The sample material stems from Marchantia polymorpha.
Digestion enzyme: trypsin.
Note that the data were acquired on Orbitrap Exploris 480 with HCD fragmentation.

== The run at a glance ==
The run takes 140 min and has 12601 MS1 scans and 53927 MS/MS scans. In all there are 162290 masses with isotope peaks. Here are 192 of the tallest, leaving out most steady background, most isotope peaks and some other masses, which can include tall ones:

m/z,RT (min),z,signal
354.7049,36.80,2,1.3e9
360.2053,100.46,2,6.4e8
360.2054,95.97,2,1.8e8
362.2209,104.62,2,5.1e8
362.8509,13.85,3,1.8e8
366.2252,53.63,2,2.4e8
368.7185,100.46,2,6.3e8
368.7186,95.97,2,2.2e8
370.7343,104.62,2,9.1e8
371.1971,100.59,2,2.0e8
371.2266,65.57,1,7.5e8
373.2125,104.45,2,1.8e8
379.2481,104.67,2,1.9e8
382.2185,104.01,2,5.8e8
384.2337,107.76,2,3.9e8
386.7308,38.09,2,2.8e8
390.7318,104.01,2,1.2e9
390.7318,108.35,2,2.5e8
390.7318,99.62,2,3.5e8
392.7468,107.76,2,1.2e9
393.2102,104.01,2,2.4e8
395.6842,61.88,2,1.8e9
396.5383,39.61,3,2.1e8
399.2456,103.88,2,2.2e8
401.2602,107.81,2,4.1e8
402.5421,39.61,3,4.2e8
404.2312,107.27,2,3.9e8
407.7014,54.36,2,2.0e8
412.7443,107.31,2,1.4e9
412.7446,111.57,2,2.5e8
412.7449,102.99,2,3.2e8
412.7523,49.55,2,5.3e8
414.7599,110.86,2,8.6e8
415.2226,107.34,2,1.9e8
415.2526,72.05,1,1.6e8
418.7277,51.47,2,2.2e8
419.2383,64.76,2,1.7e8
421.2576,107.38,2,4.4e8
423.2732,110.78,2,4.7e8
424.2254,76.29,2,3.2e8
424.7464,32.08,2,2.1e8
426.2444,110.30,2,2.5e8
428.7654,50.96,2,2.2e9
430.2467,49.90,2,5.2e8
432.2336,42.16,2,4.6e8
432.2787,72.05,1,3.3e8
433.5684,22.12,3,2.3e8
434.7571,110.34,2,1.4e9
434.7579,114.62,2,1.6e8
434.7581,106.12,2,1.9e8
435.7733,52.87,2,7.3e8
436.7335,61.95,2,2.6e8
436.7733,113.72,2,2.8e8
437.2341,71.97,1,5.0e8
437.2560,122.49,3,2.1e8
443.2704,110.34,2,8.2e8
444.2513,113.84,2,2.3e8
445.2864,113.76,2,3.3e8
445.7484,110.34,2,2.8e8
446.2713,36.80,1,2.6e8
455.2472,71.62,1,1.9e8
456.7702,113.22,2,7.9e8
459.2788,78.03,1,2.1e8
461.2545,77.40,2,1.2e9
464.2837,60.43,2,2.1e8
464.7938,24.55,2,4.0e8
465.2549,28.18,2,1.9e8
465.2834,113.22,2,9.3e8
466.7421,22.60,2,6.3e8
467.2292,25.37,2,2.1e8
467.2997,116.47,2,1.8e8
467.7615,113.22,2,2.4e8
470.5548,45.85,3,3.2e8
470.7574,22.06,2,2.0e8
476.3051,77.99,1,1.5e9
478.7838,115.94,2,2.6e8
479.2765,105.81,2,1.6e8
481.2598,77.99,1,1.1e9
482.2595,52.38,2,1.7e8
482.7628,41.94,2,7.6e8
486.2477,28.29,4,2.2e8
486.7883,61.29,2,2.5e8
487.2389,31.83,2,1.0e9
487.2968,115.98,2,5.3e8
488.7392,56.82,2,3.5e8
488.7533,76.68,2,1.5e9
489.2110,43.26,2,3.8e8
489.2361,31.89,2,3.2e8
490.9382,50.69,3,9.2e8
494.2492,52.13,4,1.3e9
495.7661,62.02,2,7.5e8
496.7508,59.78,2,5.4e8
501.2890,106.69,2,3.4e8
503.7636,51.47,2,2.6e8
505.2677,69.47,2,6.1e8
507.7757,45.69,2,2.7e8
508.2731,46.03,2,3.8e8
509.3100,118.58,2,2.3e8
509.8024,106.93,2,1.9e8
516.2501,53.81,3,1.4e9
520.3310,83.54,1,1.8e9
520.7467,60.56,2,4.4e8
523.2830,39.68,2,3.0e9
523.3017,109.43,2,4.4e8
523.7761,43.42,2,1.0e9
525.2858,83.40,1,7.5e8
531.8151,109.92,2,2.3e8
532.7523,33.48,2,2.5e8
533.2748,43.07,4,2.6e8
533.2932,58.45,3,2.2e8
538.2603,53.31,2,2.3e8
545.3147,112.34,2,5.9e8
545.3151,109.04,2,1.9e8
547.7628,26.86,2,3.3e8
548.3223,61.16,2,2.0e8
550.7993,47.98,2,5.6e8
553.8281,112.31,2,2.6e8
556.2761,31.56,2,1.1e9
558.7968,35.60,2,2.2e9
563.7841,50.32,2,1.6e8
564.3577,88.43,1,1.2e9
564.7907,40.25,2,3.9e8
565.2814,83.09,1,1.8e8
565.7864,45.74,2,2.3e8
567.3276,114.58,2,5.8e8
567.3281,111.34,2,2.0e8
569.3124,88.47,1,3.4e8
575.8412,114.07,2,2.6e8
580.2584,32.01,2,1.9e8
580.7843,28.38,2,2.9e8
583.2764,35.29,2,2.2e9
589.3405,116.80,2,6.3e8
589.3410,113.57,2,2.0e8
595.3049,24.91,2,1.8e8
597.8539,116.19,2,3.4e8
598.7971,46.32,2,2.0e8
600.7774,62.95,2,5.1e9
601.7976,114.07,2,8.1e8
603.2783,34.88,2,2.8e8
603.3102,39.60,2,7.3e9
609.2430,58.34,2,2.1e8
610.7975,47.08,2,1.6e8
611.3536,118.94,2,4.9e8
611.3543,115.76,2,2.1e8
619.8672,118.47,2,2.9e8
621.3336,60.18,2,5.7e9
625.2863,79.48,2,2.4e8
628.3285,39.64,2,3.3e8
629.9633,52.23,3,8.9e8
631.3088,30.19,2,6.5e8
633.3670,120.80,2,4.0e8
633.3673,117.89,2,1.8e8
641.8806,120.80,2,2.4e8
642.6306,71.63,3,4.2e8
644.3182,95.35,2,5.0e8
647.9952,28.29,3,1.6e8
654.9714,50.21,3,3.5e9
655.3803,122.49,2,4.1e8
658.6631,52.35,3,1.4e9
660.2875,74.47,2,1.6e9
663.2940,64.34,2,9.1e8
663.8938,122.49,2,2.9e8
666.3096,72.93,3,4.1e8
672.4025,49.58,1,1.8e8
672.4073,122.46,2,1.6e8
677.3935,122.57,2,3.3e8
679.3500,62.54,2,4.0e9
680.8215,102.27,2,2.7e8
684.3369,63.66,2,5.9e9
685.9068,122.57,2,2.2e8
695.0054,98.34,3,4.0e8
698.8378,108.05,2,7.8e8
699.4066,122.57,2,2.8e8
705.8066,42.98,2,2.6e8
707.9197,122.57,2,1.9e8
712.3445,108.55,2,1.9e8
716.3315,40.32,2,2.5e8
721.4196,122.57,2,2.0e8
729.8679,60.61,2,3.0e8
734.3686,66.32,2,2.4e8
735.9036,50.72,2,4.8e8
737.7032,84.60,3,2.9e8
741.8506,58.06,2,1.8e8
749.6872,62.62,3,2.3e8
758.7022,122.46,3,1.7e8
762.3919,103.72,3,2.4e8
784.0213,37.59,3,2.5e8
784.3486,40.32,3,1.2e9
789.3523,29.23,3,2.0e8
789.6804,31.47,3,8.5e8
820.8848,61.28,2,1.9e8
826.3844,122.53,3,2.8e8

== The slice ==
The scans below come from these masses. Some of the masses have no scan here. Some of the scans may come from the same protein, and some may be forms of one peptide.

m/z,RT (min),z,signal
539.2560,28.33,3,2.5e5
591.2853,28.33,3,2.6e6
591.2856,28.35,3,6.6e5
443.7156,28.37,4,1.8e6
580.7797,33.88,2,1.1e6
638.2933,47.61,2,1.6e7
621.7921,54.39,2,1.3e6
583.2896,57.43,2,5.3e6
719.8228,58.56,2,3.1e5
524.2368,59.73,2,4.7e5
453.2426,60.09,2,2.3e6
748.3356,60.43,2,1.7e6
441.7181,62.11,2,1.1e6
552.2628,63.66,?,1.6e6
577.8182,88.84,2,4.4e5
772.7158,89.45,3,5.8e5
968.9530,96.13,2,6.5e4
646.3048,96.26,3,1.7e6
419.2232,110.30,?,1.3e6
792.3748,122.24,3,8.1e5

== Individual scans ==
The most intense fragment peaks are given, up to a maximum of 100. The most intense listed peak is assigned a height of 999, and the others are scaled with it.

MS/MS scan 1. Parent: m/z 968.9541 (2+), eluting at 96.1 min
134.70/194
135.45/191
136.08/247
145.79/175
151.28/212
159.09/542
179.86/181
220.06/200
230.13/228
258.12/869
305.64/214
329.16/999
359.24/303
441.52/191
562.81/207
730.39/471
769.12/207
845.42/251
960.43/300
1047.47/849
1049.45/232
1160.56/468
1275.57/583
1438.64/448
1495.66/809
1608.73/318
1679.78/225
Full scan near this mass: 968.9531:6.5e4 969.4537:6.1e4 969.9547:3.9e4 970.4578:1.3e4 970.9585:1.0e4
Sequence: WAALGYDISDDQQDIAR
Certainty: high, 99%
What each peak is: 136.08 -> Y immonium, 159.09 -> W immonium, 230.13 -> a2, 258.12 -> b2, 329.16 -> b3, 359.24 -> y3, 730.39 -> y6, 845.42 -> y7, 960.43 -> y8, 1047.47 -> y9, 1160.56 -> y10, 1275.57 -> y11, 1438.64 -> y12, 1495.66 -> y13, 1608.73 -> y14, 1679.78 -> y15

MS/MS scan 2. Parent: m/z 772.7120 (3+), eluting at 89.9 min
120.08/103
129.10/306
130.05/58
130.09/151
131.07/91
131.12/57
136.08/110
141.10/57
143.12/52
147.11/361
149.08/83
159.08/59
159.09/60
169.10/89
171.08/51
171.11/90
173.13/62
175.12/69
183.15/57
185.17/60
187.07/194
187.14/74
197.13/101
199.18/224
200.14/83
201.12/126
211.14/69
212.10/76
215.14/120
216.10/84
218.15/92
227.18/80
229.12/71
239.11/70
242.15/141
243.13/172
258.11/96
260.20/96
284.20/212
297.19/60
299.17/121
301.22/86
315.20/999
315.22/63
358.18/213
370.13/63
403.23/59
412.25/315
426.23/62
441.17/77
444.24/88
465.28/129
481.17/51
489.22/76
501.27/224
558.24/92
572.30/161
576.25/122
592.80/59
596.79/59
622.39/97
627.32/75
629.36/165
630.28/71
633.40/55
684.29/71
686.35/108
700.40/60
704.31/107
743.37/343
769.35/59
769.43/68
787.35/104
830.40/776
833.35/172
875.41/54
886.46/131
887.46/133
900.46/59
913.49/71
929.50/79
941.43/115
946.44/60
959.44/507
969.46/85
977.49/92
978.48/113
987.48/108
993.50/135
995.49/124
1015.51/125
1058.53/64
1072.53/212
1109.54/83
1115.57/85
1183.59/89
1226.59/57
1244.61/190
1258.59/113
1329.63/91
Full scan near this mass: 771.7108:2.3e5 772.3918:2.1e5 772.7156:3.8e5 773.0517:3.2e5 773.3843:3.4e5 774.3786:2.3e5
Sequence: LGIQPIM[Oxidation]MSAGELESGNAGEPAK
Certainty: fairly high, 85%
Other possibilities: LGIQPIMM[Oxidation]SAGELESGNAGEPAK, very low, 10%
Same sequence; the site is what is uncertain.
What each peak is (top candidate): 129.10 -> y1-18, 130.09 -> y1-17, 141.10 -> internal-PA-28, 143.12 -> a2, 147.11 -> y1, 159.08 -> internal-SA, 169.10 -> internal-PA, 171.11 -> b2, 183.15 -> internal-PI-28, 187.07 -> internal-GE, 200.14 -> y2-18, 201.12 -> y2-17, 211.14 -> internal-PI, 215.14 -> internal-EL-28, 216.10 -> internal-SAG, 218.15 -> y2, 242.15 -> internal-IQ, 243.13 -> internal-EL, 258.11 -> internal-AGE, 284.20 -> b3, 297.19 -> y3-18, 299.17 -> internal-GIQ, 315.20 -> y3, 358.18 -> internal-PIM[Oxidation], 412.25 -> b4, 426.23 -> y4-18, 444.24 -> y4, 489.22 -> internal-PIM[Oxidation]M, 501.27 -> y5, 572.30 -> y6, 576.25 -> internal-PIM[Oxidation]MS, 622.39 -> b6, 686.35 -> y7, 743.37 -> y8, 769.43 -> b7, 830.40 -> y9, 900.46 -> b8, 941.43 -> y10-18, 959.44 -> y10, 1058.53 -> b10, 1072.53 -> y11, 1226.59 -> b12-18, 1244.61 -> b12, 1258.59 -> y13, 1329.63 -> y14

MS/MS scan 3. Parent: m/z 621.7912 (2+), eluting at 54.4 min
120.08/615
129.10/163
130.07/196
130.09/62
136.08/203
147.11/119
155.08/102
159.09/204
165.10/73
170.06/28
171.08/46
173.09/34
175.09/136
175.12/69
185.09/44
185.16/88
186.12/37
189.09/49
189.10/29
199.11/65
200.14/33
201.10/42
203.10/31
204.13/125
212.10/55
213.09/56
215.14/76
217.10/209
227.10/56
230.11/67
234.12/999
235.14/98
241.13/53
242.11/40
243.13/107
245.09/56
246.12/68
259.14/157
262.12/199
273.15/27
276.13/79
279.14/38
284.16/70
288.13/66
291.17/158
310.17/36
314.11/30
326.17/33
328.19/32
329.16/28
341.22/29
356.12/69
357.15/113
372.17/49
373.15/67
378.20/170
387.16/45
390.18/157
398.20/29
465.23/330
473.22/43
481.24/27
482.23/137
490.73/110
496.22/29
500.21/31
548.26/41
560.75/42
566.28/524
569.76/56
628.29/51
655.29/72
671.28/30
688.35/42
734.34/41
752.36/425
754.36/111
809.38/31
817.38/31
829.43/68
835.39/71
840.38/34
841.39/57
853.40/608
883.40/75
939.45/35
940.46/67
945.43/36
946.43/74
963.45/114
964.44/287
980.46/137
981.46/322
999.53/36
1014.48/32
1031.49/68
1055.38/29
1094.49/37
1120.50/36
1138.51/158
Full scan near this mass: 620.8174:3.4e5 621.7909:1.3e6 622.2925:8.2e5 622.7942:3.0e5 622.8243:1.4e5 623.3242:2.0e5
Sequence: NFQTWTSSSGK
Certainty: high, 99%
What each peak is: 120.08 -> F immonium, 129.10 -> y1-18, 130.09 -> y1-17, 147.11 -> y1, 159.09 -> W immonium, 171.08 -> internal-TS-18, 186.12 -> y2-18, 189.09 -> internal-TS, 204.13 -> y2, 212.10 -> internal-QT-18, 230.11 -> internal-QT, 234.12 -> a2, 245.09 -> b2-17, 262.12 -> b2, 273.15 -> y3-18, 276.13 -> internal-FQ, 288.13 -> internal-TW, 291.17 -> y3, 372.17 -> b3-18, 373.15 -> b3-17, 378.20 -> y4, 390.18 -> b3, 465.23 -> y5, 473.22 -> b4-18, 482.23 -> y9-18^2, 548.26 -> y6-18, 566.28 -> y6, 734.34 -> y7-18, 752.36 -> y7, 835.39 -> y8-18, 853.40 -> y8, 963.45 -> y9-18, 964.44 -> y9-17, 981.46 -> y9

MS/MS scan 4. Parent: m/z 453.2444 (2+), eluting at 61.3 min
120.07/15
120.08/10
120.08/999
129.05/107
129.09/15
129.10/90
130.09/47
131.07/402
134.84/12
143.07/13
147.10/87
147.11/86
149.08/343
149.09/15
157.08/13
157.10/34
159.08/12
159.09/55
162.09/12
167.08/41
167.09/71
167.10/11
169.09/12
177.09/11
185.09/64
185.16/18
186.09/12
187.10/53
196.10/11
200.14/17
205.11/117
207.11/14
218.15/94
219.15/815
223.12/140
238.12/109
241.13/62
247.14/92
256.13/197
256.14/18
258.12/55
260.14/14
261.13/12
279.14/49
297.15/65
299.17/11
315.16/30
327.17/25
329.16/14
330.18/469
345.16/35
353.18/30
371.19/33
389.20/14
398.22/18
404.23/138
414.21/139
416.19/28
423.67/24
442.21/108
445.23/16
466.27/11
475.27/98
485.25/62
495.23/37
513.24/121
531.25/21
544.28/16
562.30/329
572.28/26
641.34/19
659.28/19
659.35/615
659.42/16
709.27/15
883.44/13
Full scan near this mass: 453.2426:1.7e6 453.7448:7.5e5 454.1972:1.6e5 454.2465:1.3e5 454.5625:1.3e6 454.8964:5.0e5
Sequence: FVPSAWAK
Certainty: fairly high, 90%
What each peak is: 120.08 -> F immonium, 129.10 -> y1-18, 130.09 -> y1-17, 147.11 -> y1, 157.10 -> internal-PS-28, 159.09 -> W immonium, 167.08 -> internal-PS-18, 185.09 -> internal-PS, 200.14 -> y2-18, 218.15 -> y2, 219.15 -> a2, 238.12 -> internal-PSA-18, 247.14 -> b2, 256.13 -> internal-PSA, 258.12 -> internal-AW, 329.16 -> internal-AWA, 330.18 -> y6^2, 345.16 -> internal-SAW, 404.23 -> y3, 416.19 -> internal-SAWA, 442.21 -> internal-PSAW, 475.27 -> y4, 513.24 -> internal-PSAWA, 544.28 -> y5-18, 562.30 -> y5, 641.34 -> y6-18, 659.35 -> y6

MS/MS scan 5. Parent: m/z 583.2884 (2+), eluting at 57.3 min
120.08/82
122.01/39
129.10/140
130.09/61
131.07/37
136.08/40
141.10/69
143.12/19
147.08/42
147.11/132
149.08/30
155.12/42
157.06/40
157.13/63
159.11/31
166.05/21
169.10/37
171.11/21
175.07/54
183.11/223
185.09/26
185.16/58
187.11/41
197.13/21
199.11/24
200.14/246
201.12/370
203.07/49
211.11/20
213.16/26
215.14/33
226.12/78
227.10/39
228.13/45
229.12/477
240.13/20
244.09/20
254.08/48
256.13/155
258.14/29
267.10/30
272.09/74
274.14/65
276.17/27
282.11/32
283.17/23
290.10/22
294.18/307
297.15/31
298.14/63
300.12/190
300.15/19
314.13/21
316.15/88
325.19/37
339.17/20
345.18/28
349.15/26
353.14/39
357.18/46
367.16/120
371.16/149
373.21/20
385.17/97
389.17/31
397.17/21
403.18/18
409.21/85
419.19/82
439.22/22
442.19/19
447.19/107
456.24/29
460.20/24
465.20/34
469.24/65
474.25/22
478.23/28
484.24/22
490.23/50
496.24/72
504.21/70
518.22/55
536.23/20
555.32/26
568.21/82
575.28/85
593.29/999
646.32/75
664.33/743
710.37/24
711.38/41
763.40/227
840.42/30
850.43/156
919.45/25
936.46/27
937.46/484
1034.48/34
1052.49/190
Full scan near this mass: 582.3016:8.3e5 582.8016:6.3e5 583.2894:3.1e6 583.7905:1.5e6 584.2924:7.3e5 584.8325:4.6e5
Sequence: LDSSVAPSDFK
Certainty: high, 99%
What each peak is: 120.08 -> F immonium, 129.10 -> y1-18, 130.09 -> y1-17, 141.10 -> internal-AP-28, 143.12 -> internal-VA-28, 147.08 -> internal-SS-28, 147.11 -> y1, 157.06 -> internal-SS-18, 159.11 -> internal-SV-28, 169.10 -> internal-AP, 171.11 -> internal-VA, 175.07 -> internal-SS, 185.09 -> internal-PS, 187.11 -> internal-SV, 201.12 -> a2, 203.07 -> internal-DS, 211.11 -> b2-18, 229.12 -> b2, 240.13 -> internal-SVA-18, 256.13 -> internal-APS, 258.14 -> internal-SVA, 272.09 -> internal-DSS-18, 274.14 -> internal-SSV, 276.17 -> y2-18, 282.11 -> internal-PSD-18, 290.10 -> internal-DSS, 294.18 -> y2, 297.15 -> y5^2, 298.14 -> b3-18, 300.12 -> internal-PSD, 316.15 -> b3, 345.18 -> internal-SSVA, 371.16 -> internal-APSD, 385.17 -> b4-18, 389.17 -> internal-DSSV, 403.18 -> b4, 409.21 -> y3, 447.19 -> internal-PSDF, 469.24 -> y9^2, 478.23 -> y4-18, 484.24 -> b5-18, 496.24 -> y4, 575.28 -> y5-18, 593.29 -> y5, 646.32 -> y6-18, 664.33 -> y6, 763.40 -> y7, 850.43 -> y8, 919.45 -> y9-18, 937.46 -> y9, 1034.48 -> y10-18, 1052.49 -> y10

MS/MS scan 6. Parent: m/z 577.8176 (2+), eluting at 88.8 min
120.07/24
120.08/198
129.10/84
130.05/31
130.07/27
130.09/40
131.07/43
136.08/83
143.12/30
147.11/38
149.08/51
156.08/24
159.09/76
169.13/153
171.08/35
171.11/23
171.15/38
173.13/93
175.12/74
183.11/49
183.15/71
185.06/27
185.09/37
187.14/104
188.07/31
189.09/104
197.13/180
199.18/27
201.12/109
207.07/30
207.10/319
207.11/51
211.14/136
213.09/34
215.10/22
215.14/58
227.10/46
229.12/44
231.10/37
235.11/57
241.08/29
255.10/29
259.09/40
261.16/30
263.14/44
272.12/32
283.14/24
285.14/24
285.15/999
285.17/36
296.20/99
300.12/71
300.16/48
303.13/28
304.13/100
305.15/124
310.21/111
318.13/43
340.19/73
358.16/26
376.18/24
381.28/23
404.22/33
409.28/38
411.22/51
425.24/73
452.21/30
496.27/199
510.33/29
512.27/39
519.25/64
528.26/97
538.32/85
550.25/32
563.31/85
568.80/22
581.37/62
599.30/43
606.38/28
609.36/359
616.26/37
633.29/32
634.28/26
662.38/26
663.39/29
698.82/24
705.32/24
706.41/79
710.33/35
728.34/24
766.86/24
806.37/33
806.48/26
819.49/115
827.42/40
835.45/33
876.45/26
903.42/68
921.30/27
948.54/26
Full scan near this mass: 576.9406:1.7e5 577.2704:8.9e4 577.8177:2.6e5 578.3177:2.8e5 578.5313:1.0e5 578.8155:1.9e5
Sequence: IPVVEAPLETS
Certainty: high, 99%
What each peak is: 183.15 -> a2, 189.09 -> y2-18, 207.10 -> y2, 211.14 -> b2, 296.20 -> internal-PVV, 300.16 -> internal-VEA, 310.21 -> b3, 318.13 -> y3-18, 340.19 -> internal-PLE, 381.28 -> a4, 409.28 -> b4, 411.22 -> internal-EAPL, 425.24 -> internal-PVVE, 496.27 -> internal-PVVEA, 510.33 -> a5, 528.26 -> y5-18, 538.32 -> b5, 581.37 -> a6, 599.30 -> y6-18, 609.36 -> b6, 706.41 -> b7, 728.34 -> y7-18, 819.49 -> b8, 827.42 -> y8-18, 948.54 -> b9

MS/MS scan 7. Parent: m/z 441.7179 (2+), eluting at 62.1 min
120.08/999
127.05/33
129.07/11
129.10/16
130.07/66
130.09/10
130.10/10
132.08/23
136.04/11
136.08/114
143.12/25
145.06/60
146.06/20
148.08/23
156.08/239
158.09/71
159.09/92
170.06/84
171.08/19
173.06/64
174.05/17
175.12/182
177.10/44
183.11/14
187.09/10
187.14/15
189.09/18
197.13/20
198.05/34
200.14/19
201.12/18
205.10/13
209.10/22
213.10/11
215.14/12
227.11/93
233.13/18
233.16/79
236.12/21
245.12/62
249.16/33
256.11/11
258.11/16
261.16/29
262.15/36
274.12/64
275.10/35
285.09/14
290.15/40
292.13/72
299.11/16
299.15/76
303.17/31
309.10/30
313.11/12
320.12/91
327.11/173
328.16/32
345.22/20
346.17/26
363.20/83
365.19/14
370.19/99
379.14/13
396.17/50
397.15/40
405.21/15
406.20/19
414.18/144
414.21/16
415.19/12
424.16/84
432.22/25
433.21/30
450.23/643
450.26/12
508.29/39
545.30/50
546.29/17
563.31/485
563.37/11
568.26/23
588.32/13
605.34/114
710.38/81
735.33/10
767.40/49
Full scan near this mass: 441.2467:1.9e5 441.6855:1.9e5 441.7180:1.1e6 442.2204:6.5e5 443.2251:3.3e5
Sequence: N[Deamidated]GFLSTSR
Certainty: high, 99%
What each peak is: 120.08 -> F immonium, 145.06 -> a2, 158.09 -> y1-17, 171.08 -> internal-ST-18, 173.06 -> b2, 175.12 -> y1, 177.10 -> internal-GF-28, 183.11 -> internal-LS-18, 189.09 -> internal-ST, 201.12 -> internal-LS, 205.10 -> internal-GF, 233.16 -> internal-FL-28, 245.12 -> y2-17, 261.16 -> internal-FL, 262.15 -> y2, 292.13 -> a3, 320.12 -> b3, 346.17 -> y3-17, 363.20 -> y3, 405.21 -> a4, 415.19 -> b4-18, 432.22 -> y4-18, 433.21 -> b4, 450.23 -> y4, 545.30 -> y5-18, 546.29 -> y5-17, 563.31 -> y5, 710.38 -> y6, 767.40 -> y7

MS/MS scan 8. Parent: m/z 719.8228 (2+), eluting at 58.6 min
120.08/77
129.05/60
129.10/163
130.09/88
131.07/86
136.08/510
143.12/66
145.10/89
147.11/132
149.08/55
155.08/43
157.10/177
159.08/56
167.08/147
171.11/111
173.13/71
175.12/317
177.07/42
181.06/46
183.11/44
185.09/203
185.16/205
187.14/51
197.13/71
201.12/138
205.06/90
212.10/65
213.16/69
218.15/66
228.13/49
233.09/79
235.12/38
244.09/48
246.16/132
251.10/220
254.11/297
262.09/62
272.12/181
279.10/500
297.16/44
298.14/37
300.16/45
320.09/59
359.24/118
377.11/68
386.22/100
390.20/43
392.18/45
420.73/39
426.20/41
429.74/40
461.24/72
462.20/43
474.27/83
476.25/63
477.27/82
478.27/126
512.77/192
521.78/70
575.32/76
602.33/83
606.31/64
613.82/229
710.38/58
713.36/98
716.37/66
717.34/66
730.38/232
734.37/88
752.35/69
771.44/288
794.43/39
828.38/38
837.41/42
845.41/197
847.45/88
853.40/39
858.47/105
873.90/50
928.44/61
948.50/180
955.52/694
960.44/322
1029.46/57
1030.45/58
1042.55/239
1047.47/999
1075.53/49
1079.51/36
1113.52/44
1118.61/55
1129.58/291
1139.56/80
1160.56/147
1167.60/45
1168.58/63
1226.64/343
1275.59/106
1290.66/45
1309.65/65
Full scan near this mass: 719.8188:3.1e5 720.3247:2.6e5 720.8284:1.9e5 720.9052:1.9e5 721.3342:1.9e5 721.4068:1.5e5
Compared with scan 1, this peptide measures about 498.26 Da lighter. Shared peaks include that scan's y3, y6, y7, y8, y9, y10 and y11.
Sequence: YDISDDQQDIAR
Certainty: high, 99%
What each peak is: 136.08 -> Y immonium, 175.12 -> y1, 246.16 -> y2, 251.10 -> a2, 279.10 -> b2, 300.16 -> internal-DIA, 359.24 -> y3, 392.18 -> b3, 474.27 -> y4, 602.33 -> y5, 713.36 -> y6-17, 730.38 -> y6, 828.38 -> y7-17, 845.41 -> y7, 960.44 -> y8, 1029.46 -> y9-18, 1030.45 -> y9-17, 1047.47 -> y9, 1160.56 -> y10, 1275.59 -> y11

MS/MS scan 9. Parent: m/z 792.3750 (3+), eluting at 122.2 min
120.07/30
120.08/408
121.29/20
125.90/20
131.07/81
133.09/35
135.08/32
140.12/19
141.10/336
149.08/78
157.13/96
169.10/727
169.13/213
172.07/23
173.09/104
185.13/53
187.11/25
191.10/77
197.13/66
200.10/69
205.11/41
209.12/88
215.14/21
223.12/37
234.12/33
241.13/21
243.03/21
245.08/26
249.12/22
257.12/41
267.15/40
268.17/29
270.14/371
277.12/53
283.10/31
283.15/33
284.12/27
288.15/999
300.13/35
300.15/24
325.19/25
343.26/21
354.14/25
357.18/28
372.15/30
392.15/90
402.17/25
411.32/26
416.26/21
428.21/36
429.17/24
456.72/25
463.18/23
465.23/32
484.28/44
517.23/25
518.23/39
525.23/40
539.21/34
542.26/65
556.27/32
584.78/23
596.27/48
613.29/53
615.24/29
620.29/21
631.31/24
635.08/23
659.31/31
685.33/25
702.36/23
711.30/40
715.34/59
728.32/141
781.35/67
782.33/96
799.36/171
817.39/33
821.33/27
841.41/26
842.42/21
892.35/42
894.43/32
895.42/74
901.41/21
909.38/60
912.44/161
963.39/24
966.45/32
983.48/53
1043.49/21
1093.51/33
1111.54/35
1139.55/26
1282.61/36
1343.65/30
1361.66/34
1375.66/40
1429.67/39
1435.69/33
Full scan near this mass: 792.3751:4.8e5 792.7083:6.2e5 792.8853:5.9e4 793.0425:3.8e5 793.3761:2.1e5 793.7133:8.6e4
Sequence: ALGDANADAIAQGNFFEDAPVPAT
Certainty: high, 99%
What each peak is: 120.07 -> y1, 120.08 -> F immonium, 141.10 -> internal-AP-28, 157.13 -> a2, 169.10 -> internal-AP, 169.13 -> internal-PV-28, 172.07 -> internal-GN, 173.09 -> y2-18, 185.13 -> b2, 191.10 -> y2, 197.13 -> internal-PV, 200.10 -> internal-AQ, 245.08 -> internal-ED, 249.12 -> internal-FE-28, 257.12 -> internal-ANA, 268.17 -> internal-APV, 270.14 -> y3-18, 277.12 -> internal-FE, 284.12 -> internal-DAP, 288.15 -> y3, 300.13 -> internal-QGN, 300.15 -> internal-DAI, 357.18 -> b4, 372.15 -> internal-DANA, 392.15 -> internal-FED, 428.21 -> b5, 463.18 -> internal-FEDA, 484.28 -> y5, 525.23 -> b6-17, 539.21 -> internal-FFED, 542.26 -> b6, 596.27 -> b7-17, 613.29 -> b7, 711.30 -> b8-17, 728.32 -> b8, 781.35 -> b9-18, 782.33 -> b9-17, 799.36 -> b9, 894.43 -> b10-18, 895.42 -> b10-17, 912.44 -> b10, 966.45 -> b11-17, 983.48 -> b11, 1111.54 -> b12, 1282.61 -> b14, 1429.67 -> b15

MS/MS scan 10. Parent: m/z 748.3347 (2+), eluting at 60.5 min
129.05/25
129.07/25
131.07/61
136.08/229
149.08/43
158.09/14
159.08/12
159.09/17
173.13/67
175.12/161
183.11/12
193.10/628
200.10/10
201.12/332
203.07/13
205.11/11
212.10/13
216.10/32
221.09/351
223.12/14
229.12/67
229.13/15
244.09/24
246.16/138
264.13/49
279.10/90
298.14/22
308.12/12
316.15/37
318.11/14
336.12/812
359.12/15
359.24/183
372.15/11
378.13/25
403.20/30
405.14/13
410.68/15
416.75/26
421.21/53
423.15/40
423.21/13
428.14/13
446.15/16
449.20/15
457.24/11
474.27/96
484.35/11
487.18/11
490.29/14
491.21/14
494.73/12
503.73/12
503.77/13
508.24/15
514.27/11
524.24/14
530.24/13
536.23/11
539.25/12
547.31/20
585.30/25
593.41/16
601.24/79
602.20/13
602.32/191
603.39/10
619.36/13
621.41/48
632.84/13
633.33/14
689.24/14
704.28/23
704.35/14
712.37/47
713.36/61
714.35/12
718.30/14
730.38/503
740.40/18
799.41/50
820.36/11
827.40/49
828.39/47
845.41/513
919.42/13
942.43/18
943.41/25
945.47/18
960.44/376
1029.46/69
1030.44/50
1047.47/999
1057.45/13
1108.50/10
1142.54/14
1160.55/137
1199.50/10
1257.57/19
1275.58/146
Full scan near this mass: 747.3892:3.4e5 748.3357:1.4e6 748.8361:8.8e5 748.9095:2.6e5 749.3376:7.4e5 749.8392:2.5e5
Relative to scan 8, this peptide measures about 57.02 Da heavier. Shared peaks include that scan's y4, y5, y6, y7, y8, y9, y10 and y11. Shifted by that mass: scan 8's b2 to 336.12 (b3 here), b3 to 449.20 (b4 here).
Sequence: GYDISDDQQDIAR
Certainty: high, 99%
What each peak is: 136.08 -> Y immonium, 158.09 -> y1-17, 173.13 -> internal-IS-28, 175.12 -> y1, 183.11 -> internal-IS-18, 193.10 -> a2, 201.12 -> internal-IS, 203.07 -> internal-SD, 216.10 -> internal-DQ-28, 221.09 -> b2, 229.12 -> internal-DI, 229.13 -> y2-17, 244.09 -> internal-DQ, 246.16 -> y2, 279.10 -> internal-YD, 298.14 -> internal-DIS-18, 308.12 -> a3, 316.15 -> internal-DIS, 318.11 -> b3-18, 336.12 -> b3, 359.12 -> internal-DDQ, 359.24 -> y3, 372.15 -> internal-DQQ, 421.21 -> a4, 423.21 -> y7^2, 446.15 -> internal-SDDQ, 449.20 -> b4, 457.24 -> y4-17, 474.27 -> y4, 487.18 -> internal-DDQQ, 508.24 -> a5, 524.24 -> y9^2, 536.23 -> b5, 585.30 -> y5-17, 602.32 -> y5, 712.37 -> y6-18, 713.36 -> y6-17, 730.38 -> y6, 827.40 -> y7-18, 828.39 -> y7-17, 845.41 -> y7, 942.43 -> y8-18, 943.41 -> y8-17, 960.44 -> y8, 1029.46 -> y9-18, 1030.44 -> y9-17, 1047.47 -> y9, 1142.54 -> y10-18, 1160.55 -> y10, 1257.57 -> y11-18, 1275.58 -> y11

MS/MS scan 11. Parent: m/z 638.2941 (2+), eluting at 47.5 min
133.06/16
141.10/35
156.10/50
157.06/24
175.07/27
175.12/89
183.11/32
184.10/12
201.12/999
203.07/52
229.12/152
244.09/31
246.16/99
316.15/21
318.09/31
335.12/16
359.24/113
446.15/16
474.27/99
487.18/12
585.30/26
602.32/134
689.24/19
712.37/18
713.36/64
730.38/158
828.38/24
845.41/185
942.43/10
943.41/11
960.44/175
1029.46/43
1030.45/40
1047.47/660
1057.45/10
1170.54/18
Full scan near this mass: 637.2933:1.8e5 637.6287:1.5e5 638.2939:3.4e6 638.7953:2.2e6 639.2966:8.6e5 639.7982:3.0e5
Relative to scan 8, the neutral mass is about 163.06 Da lighter. The peaks in common include scan 8's y2, y3, y4, y5, y6, y7, y8 and y9.
Sequence: DISDDQQDIAR
Certainty: high, 99%
What each peak is: 175.07 -> internal-SD-28, 175.12 -> y1, 201.12 -> a2, 203.07 -> internal-SD, 229.12 -> b2, 244.09 -> internal-DQ, 246.16 -> y2, 316.15 -> b3, 318.09 -> internal-SDD, 359.24 -> y3, 446.15 -> internal-SDDQ, 474.27 -> y4, 487.18 -> internal-DDQQ, 585.30 -> y5-17, 602.32 -> y5, 712.37 -> y6-18, 713.36 -> y6-17, 730.38 -> y6, 828.38 -> y7-17, 845.41 -> y7, 942.43 -> y8-18, 943.41 -> y8-17, 960.44 -> y8, 1029.46 -> y9-18, 1047.47 -> y9

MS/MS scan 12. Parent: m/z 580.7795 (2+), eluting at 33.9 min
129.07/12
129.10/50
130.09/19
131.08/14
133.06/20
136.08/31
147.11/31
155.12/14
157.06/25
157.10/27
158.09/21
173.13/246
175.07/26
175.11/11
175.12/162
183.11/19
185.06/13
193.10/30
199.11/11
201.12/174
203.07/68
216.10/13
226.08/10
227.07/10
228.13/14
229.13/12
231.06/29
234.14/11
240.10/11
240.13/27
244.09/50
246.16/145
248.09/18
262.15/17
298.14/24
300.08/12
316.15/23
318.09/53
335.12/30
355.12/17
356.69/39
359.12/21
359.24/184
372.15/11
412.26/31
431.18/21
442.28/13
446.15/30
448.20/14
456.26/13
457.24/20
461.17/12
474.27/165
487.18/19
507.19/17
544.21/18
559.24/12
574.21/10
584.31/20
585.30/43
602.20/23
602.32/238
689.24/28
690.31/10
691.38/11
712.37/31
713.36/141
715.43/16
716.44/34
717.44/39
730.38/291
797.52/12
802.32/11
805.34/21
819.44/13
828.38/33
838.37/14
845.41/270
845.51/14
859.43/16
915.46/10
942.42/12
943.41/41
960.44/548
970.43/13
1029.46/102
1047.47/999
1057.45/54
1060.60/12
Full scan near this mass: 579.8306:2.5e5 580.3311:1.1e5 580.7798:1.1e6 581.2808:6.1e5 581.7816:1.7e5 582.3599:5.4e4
Relative to scan 11, the neutral mass is about 115.03 Da lighter. Shared peaks include scan 11's y2, y3, y4, y5, y6, y7, y8 and y9. Shifted by that mass: scan 11's b3 to 201.12 (b2 here).
Sequence: ISDDQQDIAR
Certainty: high, 99%
What each peak is: 158.09 -> y1-17, 173.13 -> a2, 175.07 -> internal-SD-28, 175.12 -> y1, 183.11 -> b2-18, 185.06 -> internal-SD-18, 201.12 -> b2, 203.07 -> internal-SD, 216.10 -> internal-DQ-28, 229.13 -> y2-17, 231.06 -> internal-DD, 244.09 -> internal-DQ, 246.16 -> y2, 298.14 -> b3-18, 300.08 -> internal-SDD-18, 316.15 -> b3, 318.09 -> internal-SDD, 356.69 -> y6-18^2, 359.12 -> internal-DDQ, 359.24 -> y3, 372.15 -> internal-DQQ, 431.18 -> b4, 446.15 -> internal-SDDQ, 456.26 -> y4-18, 457.24 -> y4-17, 474.27 -> y4, 487.18 -> internal-DDQQ, 559.24 -> b5, 584.31 -> y5-18, 585.30 -> y5-17, 602.32 -> y5, 712.37 -> y6-18, 713.36 -> y6-17, 730.38 -> y6, 802.32 -> b7, 828.38 -> y7-17, 845.41 -> y7, 942.42 -> y8-18, 943.41 -> y8-17, 960.44 -> y8, 1029.46 -> y9-18, 1047.47 -> y9

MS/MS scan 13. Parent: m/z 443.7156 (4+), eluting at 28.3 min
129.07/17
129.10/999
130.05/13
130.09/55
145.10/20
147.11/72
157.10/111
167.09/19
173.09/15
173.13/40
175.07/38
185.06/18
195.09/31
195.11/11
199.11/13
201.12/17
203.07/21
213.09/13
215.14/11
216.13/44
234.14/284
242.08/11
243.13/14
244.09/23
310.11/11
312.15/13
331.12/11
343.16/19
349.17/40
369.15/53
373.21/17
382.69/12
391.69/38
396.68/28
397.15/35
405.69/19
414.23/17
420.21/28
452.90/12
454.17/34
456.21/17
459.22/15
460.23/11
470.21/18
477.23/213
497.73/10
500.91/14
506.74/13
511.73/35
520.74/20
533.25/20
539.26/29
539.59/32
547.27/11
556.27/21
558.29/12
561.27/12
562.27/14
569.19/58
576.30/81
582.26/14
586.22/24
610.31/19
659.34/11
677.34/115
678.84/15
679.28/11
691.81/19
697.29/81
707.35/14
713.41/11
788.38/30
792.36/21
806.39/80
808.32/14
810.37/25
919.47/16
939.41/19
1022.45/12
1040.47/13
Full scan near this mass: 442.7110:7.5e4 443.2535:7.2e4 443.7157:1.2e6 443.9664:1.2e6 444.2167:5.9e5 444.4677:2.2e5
Sequence: GVDSGHGDKIETVGADSK
Certainty: high, 99%
What each peak is: 129.07 -> internal-GA, 129.10 -> a2, 130.09 -> y1-17, 147.11 -> y1, 157.10 -> b2, 167.09 -> internal-GH-28, 173.13 -> internal-TV-28, 175.07 -> internal-DS-28, 185.06 -> internal-DS-18, 195.09 -> internal-GH, 201.12 -> internal-TV, 203.07 -> internal-DS, 215.14 -> internal-IE-28, 216.13 -> y2-18, 234.14 -> y2, 243.13 -> internal-IE, 244.09 -> internal-GAD, 310.11 -> internal-HGD, 331.12 -> internal-GADS, 343.16 -> internal-VGAD, 349.17 -> y3, 397.15 -> internal-DSGH, 414.23 -> internal-GDKI, 420.21 -> y4, 452.90 -> y13^3, 459.22 -> y5-18, 477.23 -> y5, 500.91 -> y15^3, 539.26 -> y16^3, 539.59 -> y16^3+i, 558.29 -> y6-18, 576.30 -> y6, 610.31 -> y12^2, 659.34 -> y7-18, 677.34 -> y7, 678.84 -> y13^2, 707.35 -> y14^2, 788.38 -> y8-18, 806.39 -> y8, 919.47 -> y9

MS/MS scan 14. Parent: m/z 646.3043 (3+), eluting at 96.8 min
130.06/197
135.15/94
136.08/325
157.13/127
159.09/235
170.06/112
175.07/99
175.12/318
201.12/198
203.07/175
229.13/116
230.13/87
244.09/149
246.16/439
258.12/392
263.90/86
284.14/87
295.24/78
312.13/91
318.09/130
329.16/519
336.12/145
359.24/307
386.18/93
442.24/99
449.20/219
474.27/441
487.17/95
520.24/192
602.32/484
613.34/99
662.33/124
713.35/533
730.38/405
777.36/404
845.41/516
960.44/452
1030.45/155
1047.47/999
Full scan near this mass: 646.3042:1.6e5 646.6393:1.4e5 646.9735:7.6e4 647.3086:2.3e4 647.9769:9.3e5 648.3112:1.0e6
The same neutral mass as scan 1, at another charge. The peaks in common include that scan's b2, b3, y3, y6, y7, y8 and y9.
Sequence: WAALGYDISDDQQDIAR
Certainty: high, 99%
What each peak is: 136.08 -> Y immonium, 159.09 -> W immonium, 175.07 -> internal-SD-28, 175.12 -> y1, 201.12 -> internal-IS, 203.07 -> internal-SD, 229.13 -> y2-17, 230.13 -> a2, 244.09 -> internal-DQ, 246.16 -> y2, 258.12 -> b2, 318.09 -> internal-SDD, 329.16 -> b3, 336.12 -> internal-GYD, 359.24 -> y3, 442.24 -> b4, 449.20 -> internal-LGYD, 474.27 -> y4, 602.32 -> y5, 662.33 -> b6, 713.35 -> y6-17, 730.38 -> y6, 777.36 -> b7, 845.41 -> y7, 960.44 -> y8, 1030.45 -> y9-17, 1047.47 -> y9

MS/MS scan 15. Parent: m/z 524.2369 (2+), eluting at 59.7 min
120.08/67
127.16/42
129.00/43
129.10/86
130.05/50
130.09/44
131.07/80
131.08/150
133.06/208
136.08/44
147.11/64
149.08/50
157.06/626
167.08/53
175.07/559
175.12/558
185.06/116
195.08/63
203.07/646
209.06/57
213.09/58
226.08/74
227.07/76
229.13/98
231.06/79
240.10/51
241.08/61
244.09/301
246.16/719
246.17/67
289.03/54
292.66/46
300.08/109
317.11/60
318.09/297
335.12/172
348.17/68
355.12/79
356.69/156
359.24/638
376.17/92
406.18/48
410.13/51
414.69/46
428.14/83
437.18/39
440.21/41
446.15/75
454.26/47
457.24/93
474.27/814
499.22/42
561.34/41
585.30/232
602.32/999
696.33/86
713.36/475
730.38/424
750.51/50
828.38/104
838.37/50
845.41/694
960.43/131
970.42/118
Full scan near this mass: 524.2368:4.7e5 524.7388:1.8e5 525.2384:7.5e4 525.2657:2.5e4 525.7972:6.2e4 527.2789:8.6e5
Relative to scan 12, the neutral mass is about 113.09 Da lighter. Recurring here: scan 12's y1, y2, y3, y4, y5, y6, y7 and y8. Moved by the same mass: scan 12's b3 to 203.07 (b2 here), b4 to 318.09 (b3 here), b5 to 446.15 (b4 here).
Sequence: SDDQQDIAR
Certainty: high, 99%
What each peak is: 175.07 -> a2, 175.12 -> y1, 185.06 -> b2-18, 203.07 -> b2, 229.13 -> y2-17, 231.06 -> internal-DD, 244.09 -> internal-DQ, 246.16 -> y2, 292.66 -> y5-18^2, 300.08 -> b3-18, 318.09 -> b3, 356.69 -> y6-18^2, 359.24 -> y3, 414.69 -> y7-17^2, 428.14 -> b4-18, 446.15 -> b4, 457.24 -> y4-17, 474.27 -> y4, 585.30 -> y5-17, 602.32 -> y5, 713.36 -> y6-17, 730.38 -> y6, 828.38 -> y7-17, 845.41 -> y7, 960.43 -> y8

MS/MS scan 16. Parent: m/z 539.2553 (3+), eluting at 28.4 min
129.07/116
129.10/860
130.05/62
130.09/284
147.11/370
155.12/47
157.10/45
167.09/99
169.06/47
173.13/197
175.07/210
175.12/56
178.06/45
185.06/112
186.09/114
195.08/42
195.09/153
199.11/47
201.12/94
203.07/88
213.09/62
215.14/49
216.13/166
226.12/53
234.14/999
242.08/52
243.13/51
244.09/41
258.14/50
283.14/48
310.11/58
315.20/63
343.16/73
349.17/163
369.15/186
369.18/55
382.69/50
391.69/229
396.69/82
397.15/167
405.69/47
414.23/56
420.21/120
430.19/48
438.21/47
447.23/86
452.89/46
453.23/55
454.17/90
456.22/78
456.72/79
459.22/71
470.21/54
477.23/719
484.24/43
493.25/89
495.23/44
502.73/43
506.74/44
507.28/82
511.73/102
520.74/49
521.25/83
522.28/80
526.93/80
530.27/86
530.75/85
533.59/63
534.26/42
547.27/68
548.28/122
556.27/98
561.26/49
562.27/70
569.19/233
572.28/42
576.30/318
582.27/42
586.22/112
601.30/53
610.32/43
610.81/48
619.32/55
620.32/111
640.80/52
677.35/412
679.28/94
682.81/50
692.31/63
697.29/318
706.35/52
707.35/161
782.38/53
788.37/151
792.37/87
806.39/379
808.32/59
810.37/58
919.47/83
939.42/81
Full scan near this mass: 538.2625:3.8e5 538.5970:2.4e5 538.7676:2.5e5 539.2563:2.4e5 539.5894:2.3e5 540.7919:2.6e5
Compared with scan 13, this peptide measures about 156.09 Da lighter. The peaks in common include that scan's y5, y6, y7, y8, y9, y12^2, y13^3 and y14^2.
Sequence: DSGHGDKIETVGADSK
Certainty: high, 99%
What each peak is: 129.07 -> internal-GA, 129.10 -> y1-18, 130.09 -> y1-17, 147.11 -> y1, 157.10 -> internal-VG, 167.09 -> internal-GH-28, 173.13 -> internal-TV-28, 175.07 -> a2, 185.06 -> b2-18, 195.09 -> internal-GH, 201.12 -> internal-TV, 203.07 -> b2, 215.14 -> internal-IE-28, 216.13 -> y2-18, 234.14 -> y2, 242.08 -> b3-18, 243.13 -> internal-IE, 244.09 -> internal-GAD, 258.14 -> internal-TVG, 310.11 -> internal-HGD, 343.16 -> internal-VGAD, 349.17 -> y3, 369.15 -> a4, 396.69 -> b8-18^2, 397.15 -> b4, 405.69 -> b8^2, 414.23 -> internal-GDKI, 420.21 -> y4, 438.21 -> internal-HGDK, 452.89 -> y13^3, 454.17 -> b5, 459.22 -> y5-18, 470.21 -> b9^2, 477.23 -> y5, 511.73 -> b10-18^2, 520.74 -> b10^2, 561.26 -> b11-18^2, 569.19 -> b6, 576.30 -> y6, 601.30 -> y12-18^2, 610.32 -> y12^2, 610.81 -> y12^2+i, 677.35 -> y7, 679.28 -> b7-18, 682.81 -> b14-18^2, 697.29 -> b7, 707.35 -> y14^2, 782.38 -> a8, 788.37 -> y8-18, 792.37 -> b8-18, 806.39 -> y8, 810.37 -> b8, 919.47 -> y9, 939.42 -> b9

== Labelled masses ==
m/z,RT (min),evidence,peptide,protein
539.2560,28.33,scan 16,DSGHGDKIETVGADSK,"Phosphatidylinositol-3,4,5-trisphosphate 3-phosphatase (A0AAF6BQX2)"
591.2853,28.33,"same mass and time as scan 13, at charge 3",GVDSGHGDKIETVGADSK,"Phosphatidylinositol-3,4,5-trisphosphate 3-phosphatase (A0AAF6BQX2)"
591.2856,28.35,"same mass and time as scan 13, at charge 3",GVDSGHGDKIETVGADSK,"Phosphatidylinositol-3,4,5-trisphosphate 3-phosphatase (A0AAF6BQX2)"
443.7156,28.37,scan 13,GVDSGHGDKIETVGADSK,"Phosphatidylinositol-3,4,5-trisphosphate 3-phosphatase (A0AAF6BQX2)"
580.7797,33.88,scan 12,ISDDQQDIAR,"Ribulose bisphosphate carboxylase/oxygenase activase, chloroplastic (A0A176WIP6)"
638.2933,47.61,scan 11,DISDDQQDIAR,"Ribulose bisphosphate carboxylase/oxygenase activase, chloroplastic (A0A176WIP6)"
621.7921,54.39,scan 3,NFQTWTSSSGK,"Phosphatidylinositol-3,4,5-trisphosphate 3-phosphatase (A0AAF6BQX2)"
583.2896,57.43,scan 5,LDSSVAPSDFK,"Phosphatidylinositol-3,4,5-trisphosphate 3-phosphatase (A0AAF6BQX2)"
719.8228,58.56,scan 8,YDISDDQQDIAR,"Ribulose bisphosphate carboxylase/oxygenase activase, chloroplastic (A0A176WIP6)"
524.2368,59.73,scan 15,SDDQQDIAR,"Ribulose bisphosphate carboxylase/oxygenase activase, chloroplastic (A0A176WIP6)"
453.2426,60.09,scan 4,FVPSAWAK,"Phosphatidylinositol-3,4,5-trisphosphate 3-phosphatase (A0AAF6BQX2)"
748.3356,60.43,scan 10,GYDISDDQQDIAR,"Ribulose bisphosphate carboxylase/oxygenase activase, chloroplastic (A0A176WIP6)"
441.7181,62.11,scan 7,N[Deamidated]GFLSTSR,"Phosphatidylinositol-3,4,5-trisphosphate 3-phosphatase (A0AAF6BQX2)"
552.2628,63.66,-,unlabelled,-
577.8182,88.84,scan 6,IPVVEAPLETS,"Phosphatidylinositol-3,4,5-trisphosphate 3-phosphatase (A0AAF6BQX2)"
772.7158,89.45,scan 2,LGIQPIM[Oxidation]MSAGELESGNAGEPAK (site uncertain),"Ribulose bisphosphate carboxylase/oxygenase activase, chloroplastic (A0A176WIP6)"
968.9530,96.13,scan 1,WAALGYDISDDQQDIAR,"Ribulose bisphosphate carboxylase/oxygenase activase, chloroplastic (A0A176WIP6)"
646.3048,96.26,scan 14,WAALGYDISDDQQDIAR,"Ribulose bisphosphate carboxylase/oxygenase activase, chloroplastic (A0A176WIP6)"
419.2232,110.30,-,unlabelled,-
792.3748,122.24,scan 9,ALGDANADAIAQGNFFEDAPVPAT,"a variant or close relative of Ribulose bisphosphate carboxylase/oxygenase activase, chloroplastic (A0A176WIP6)"

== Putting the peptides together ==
- Scans 1, 2, 8, 9, 10, 11, 12, 14 and 15: 8 peptides of Ribulose bisphosphate carboxylase/oxygenase activase, chloroplastic (AXG93_3242s1460, A0A176WIP6) or of its close relatives.
- Scans 3, 4, 5, 6, 7, 13 and 16: 7 peptides of Phosphatidylinositol-3,4,5-trisphosphate 3-phosphatase (Mp_6g11400, A0AAF6BQX2). These scans cover residues 64-82, 116-126, 144-151, 626-643 and 649-659 of its 685 residues.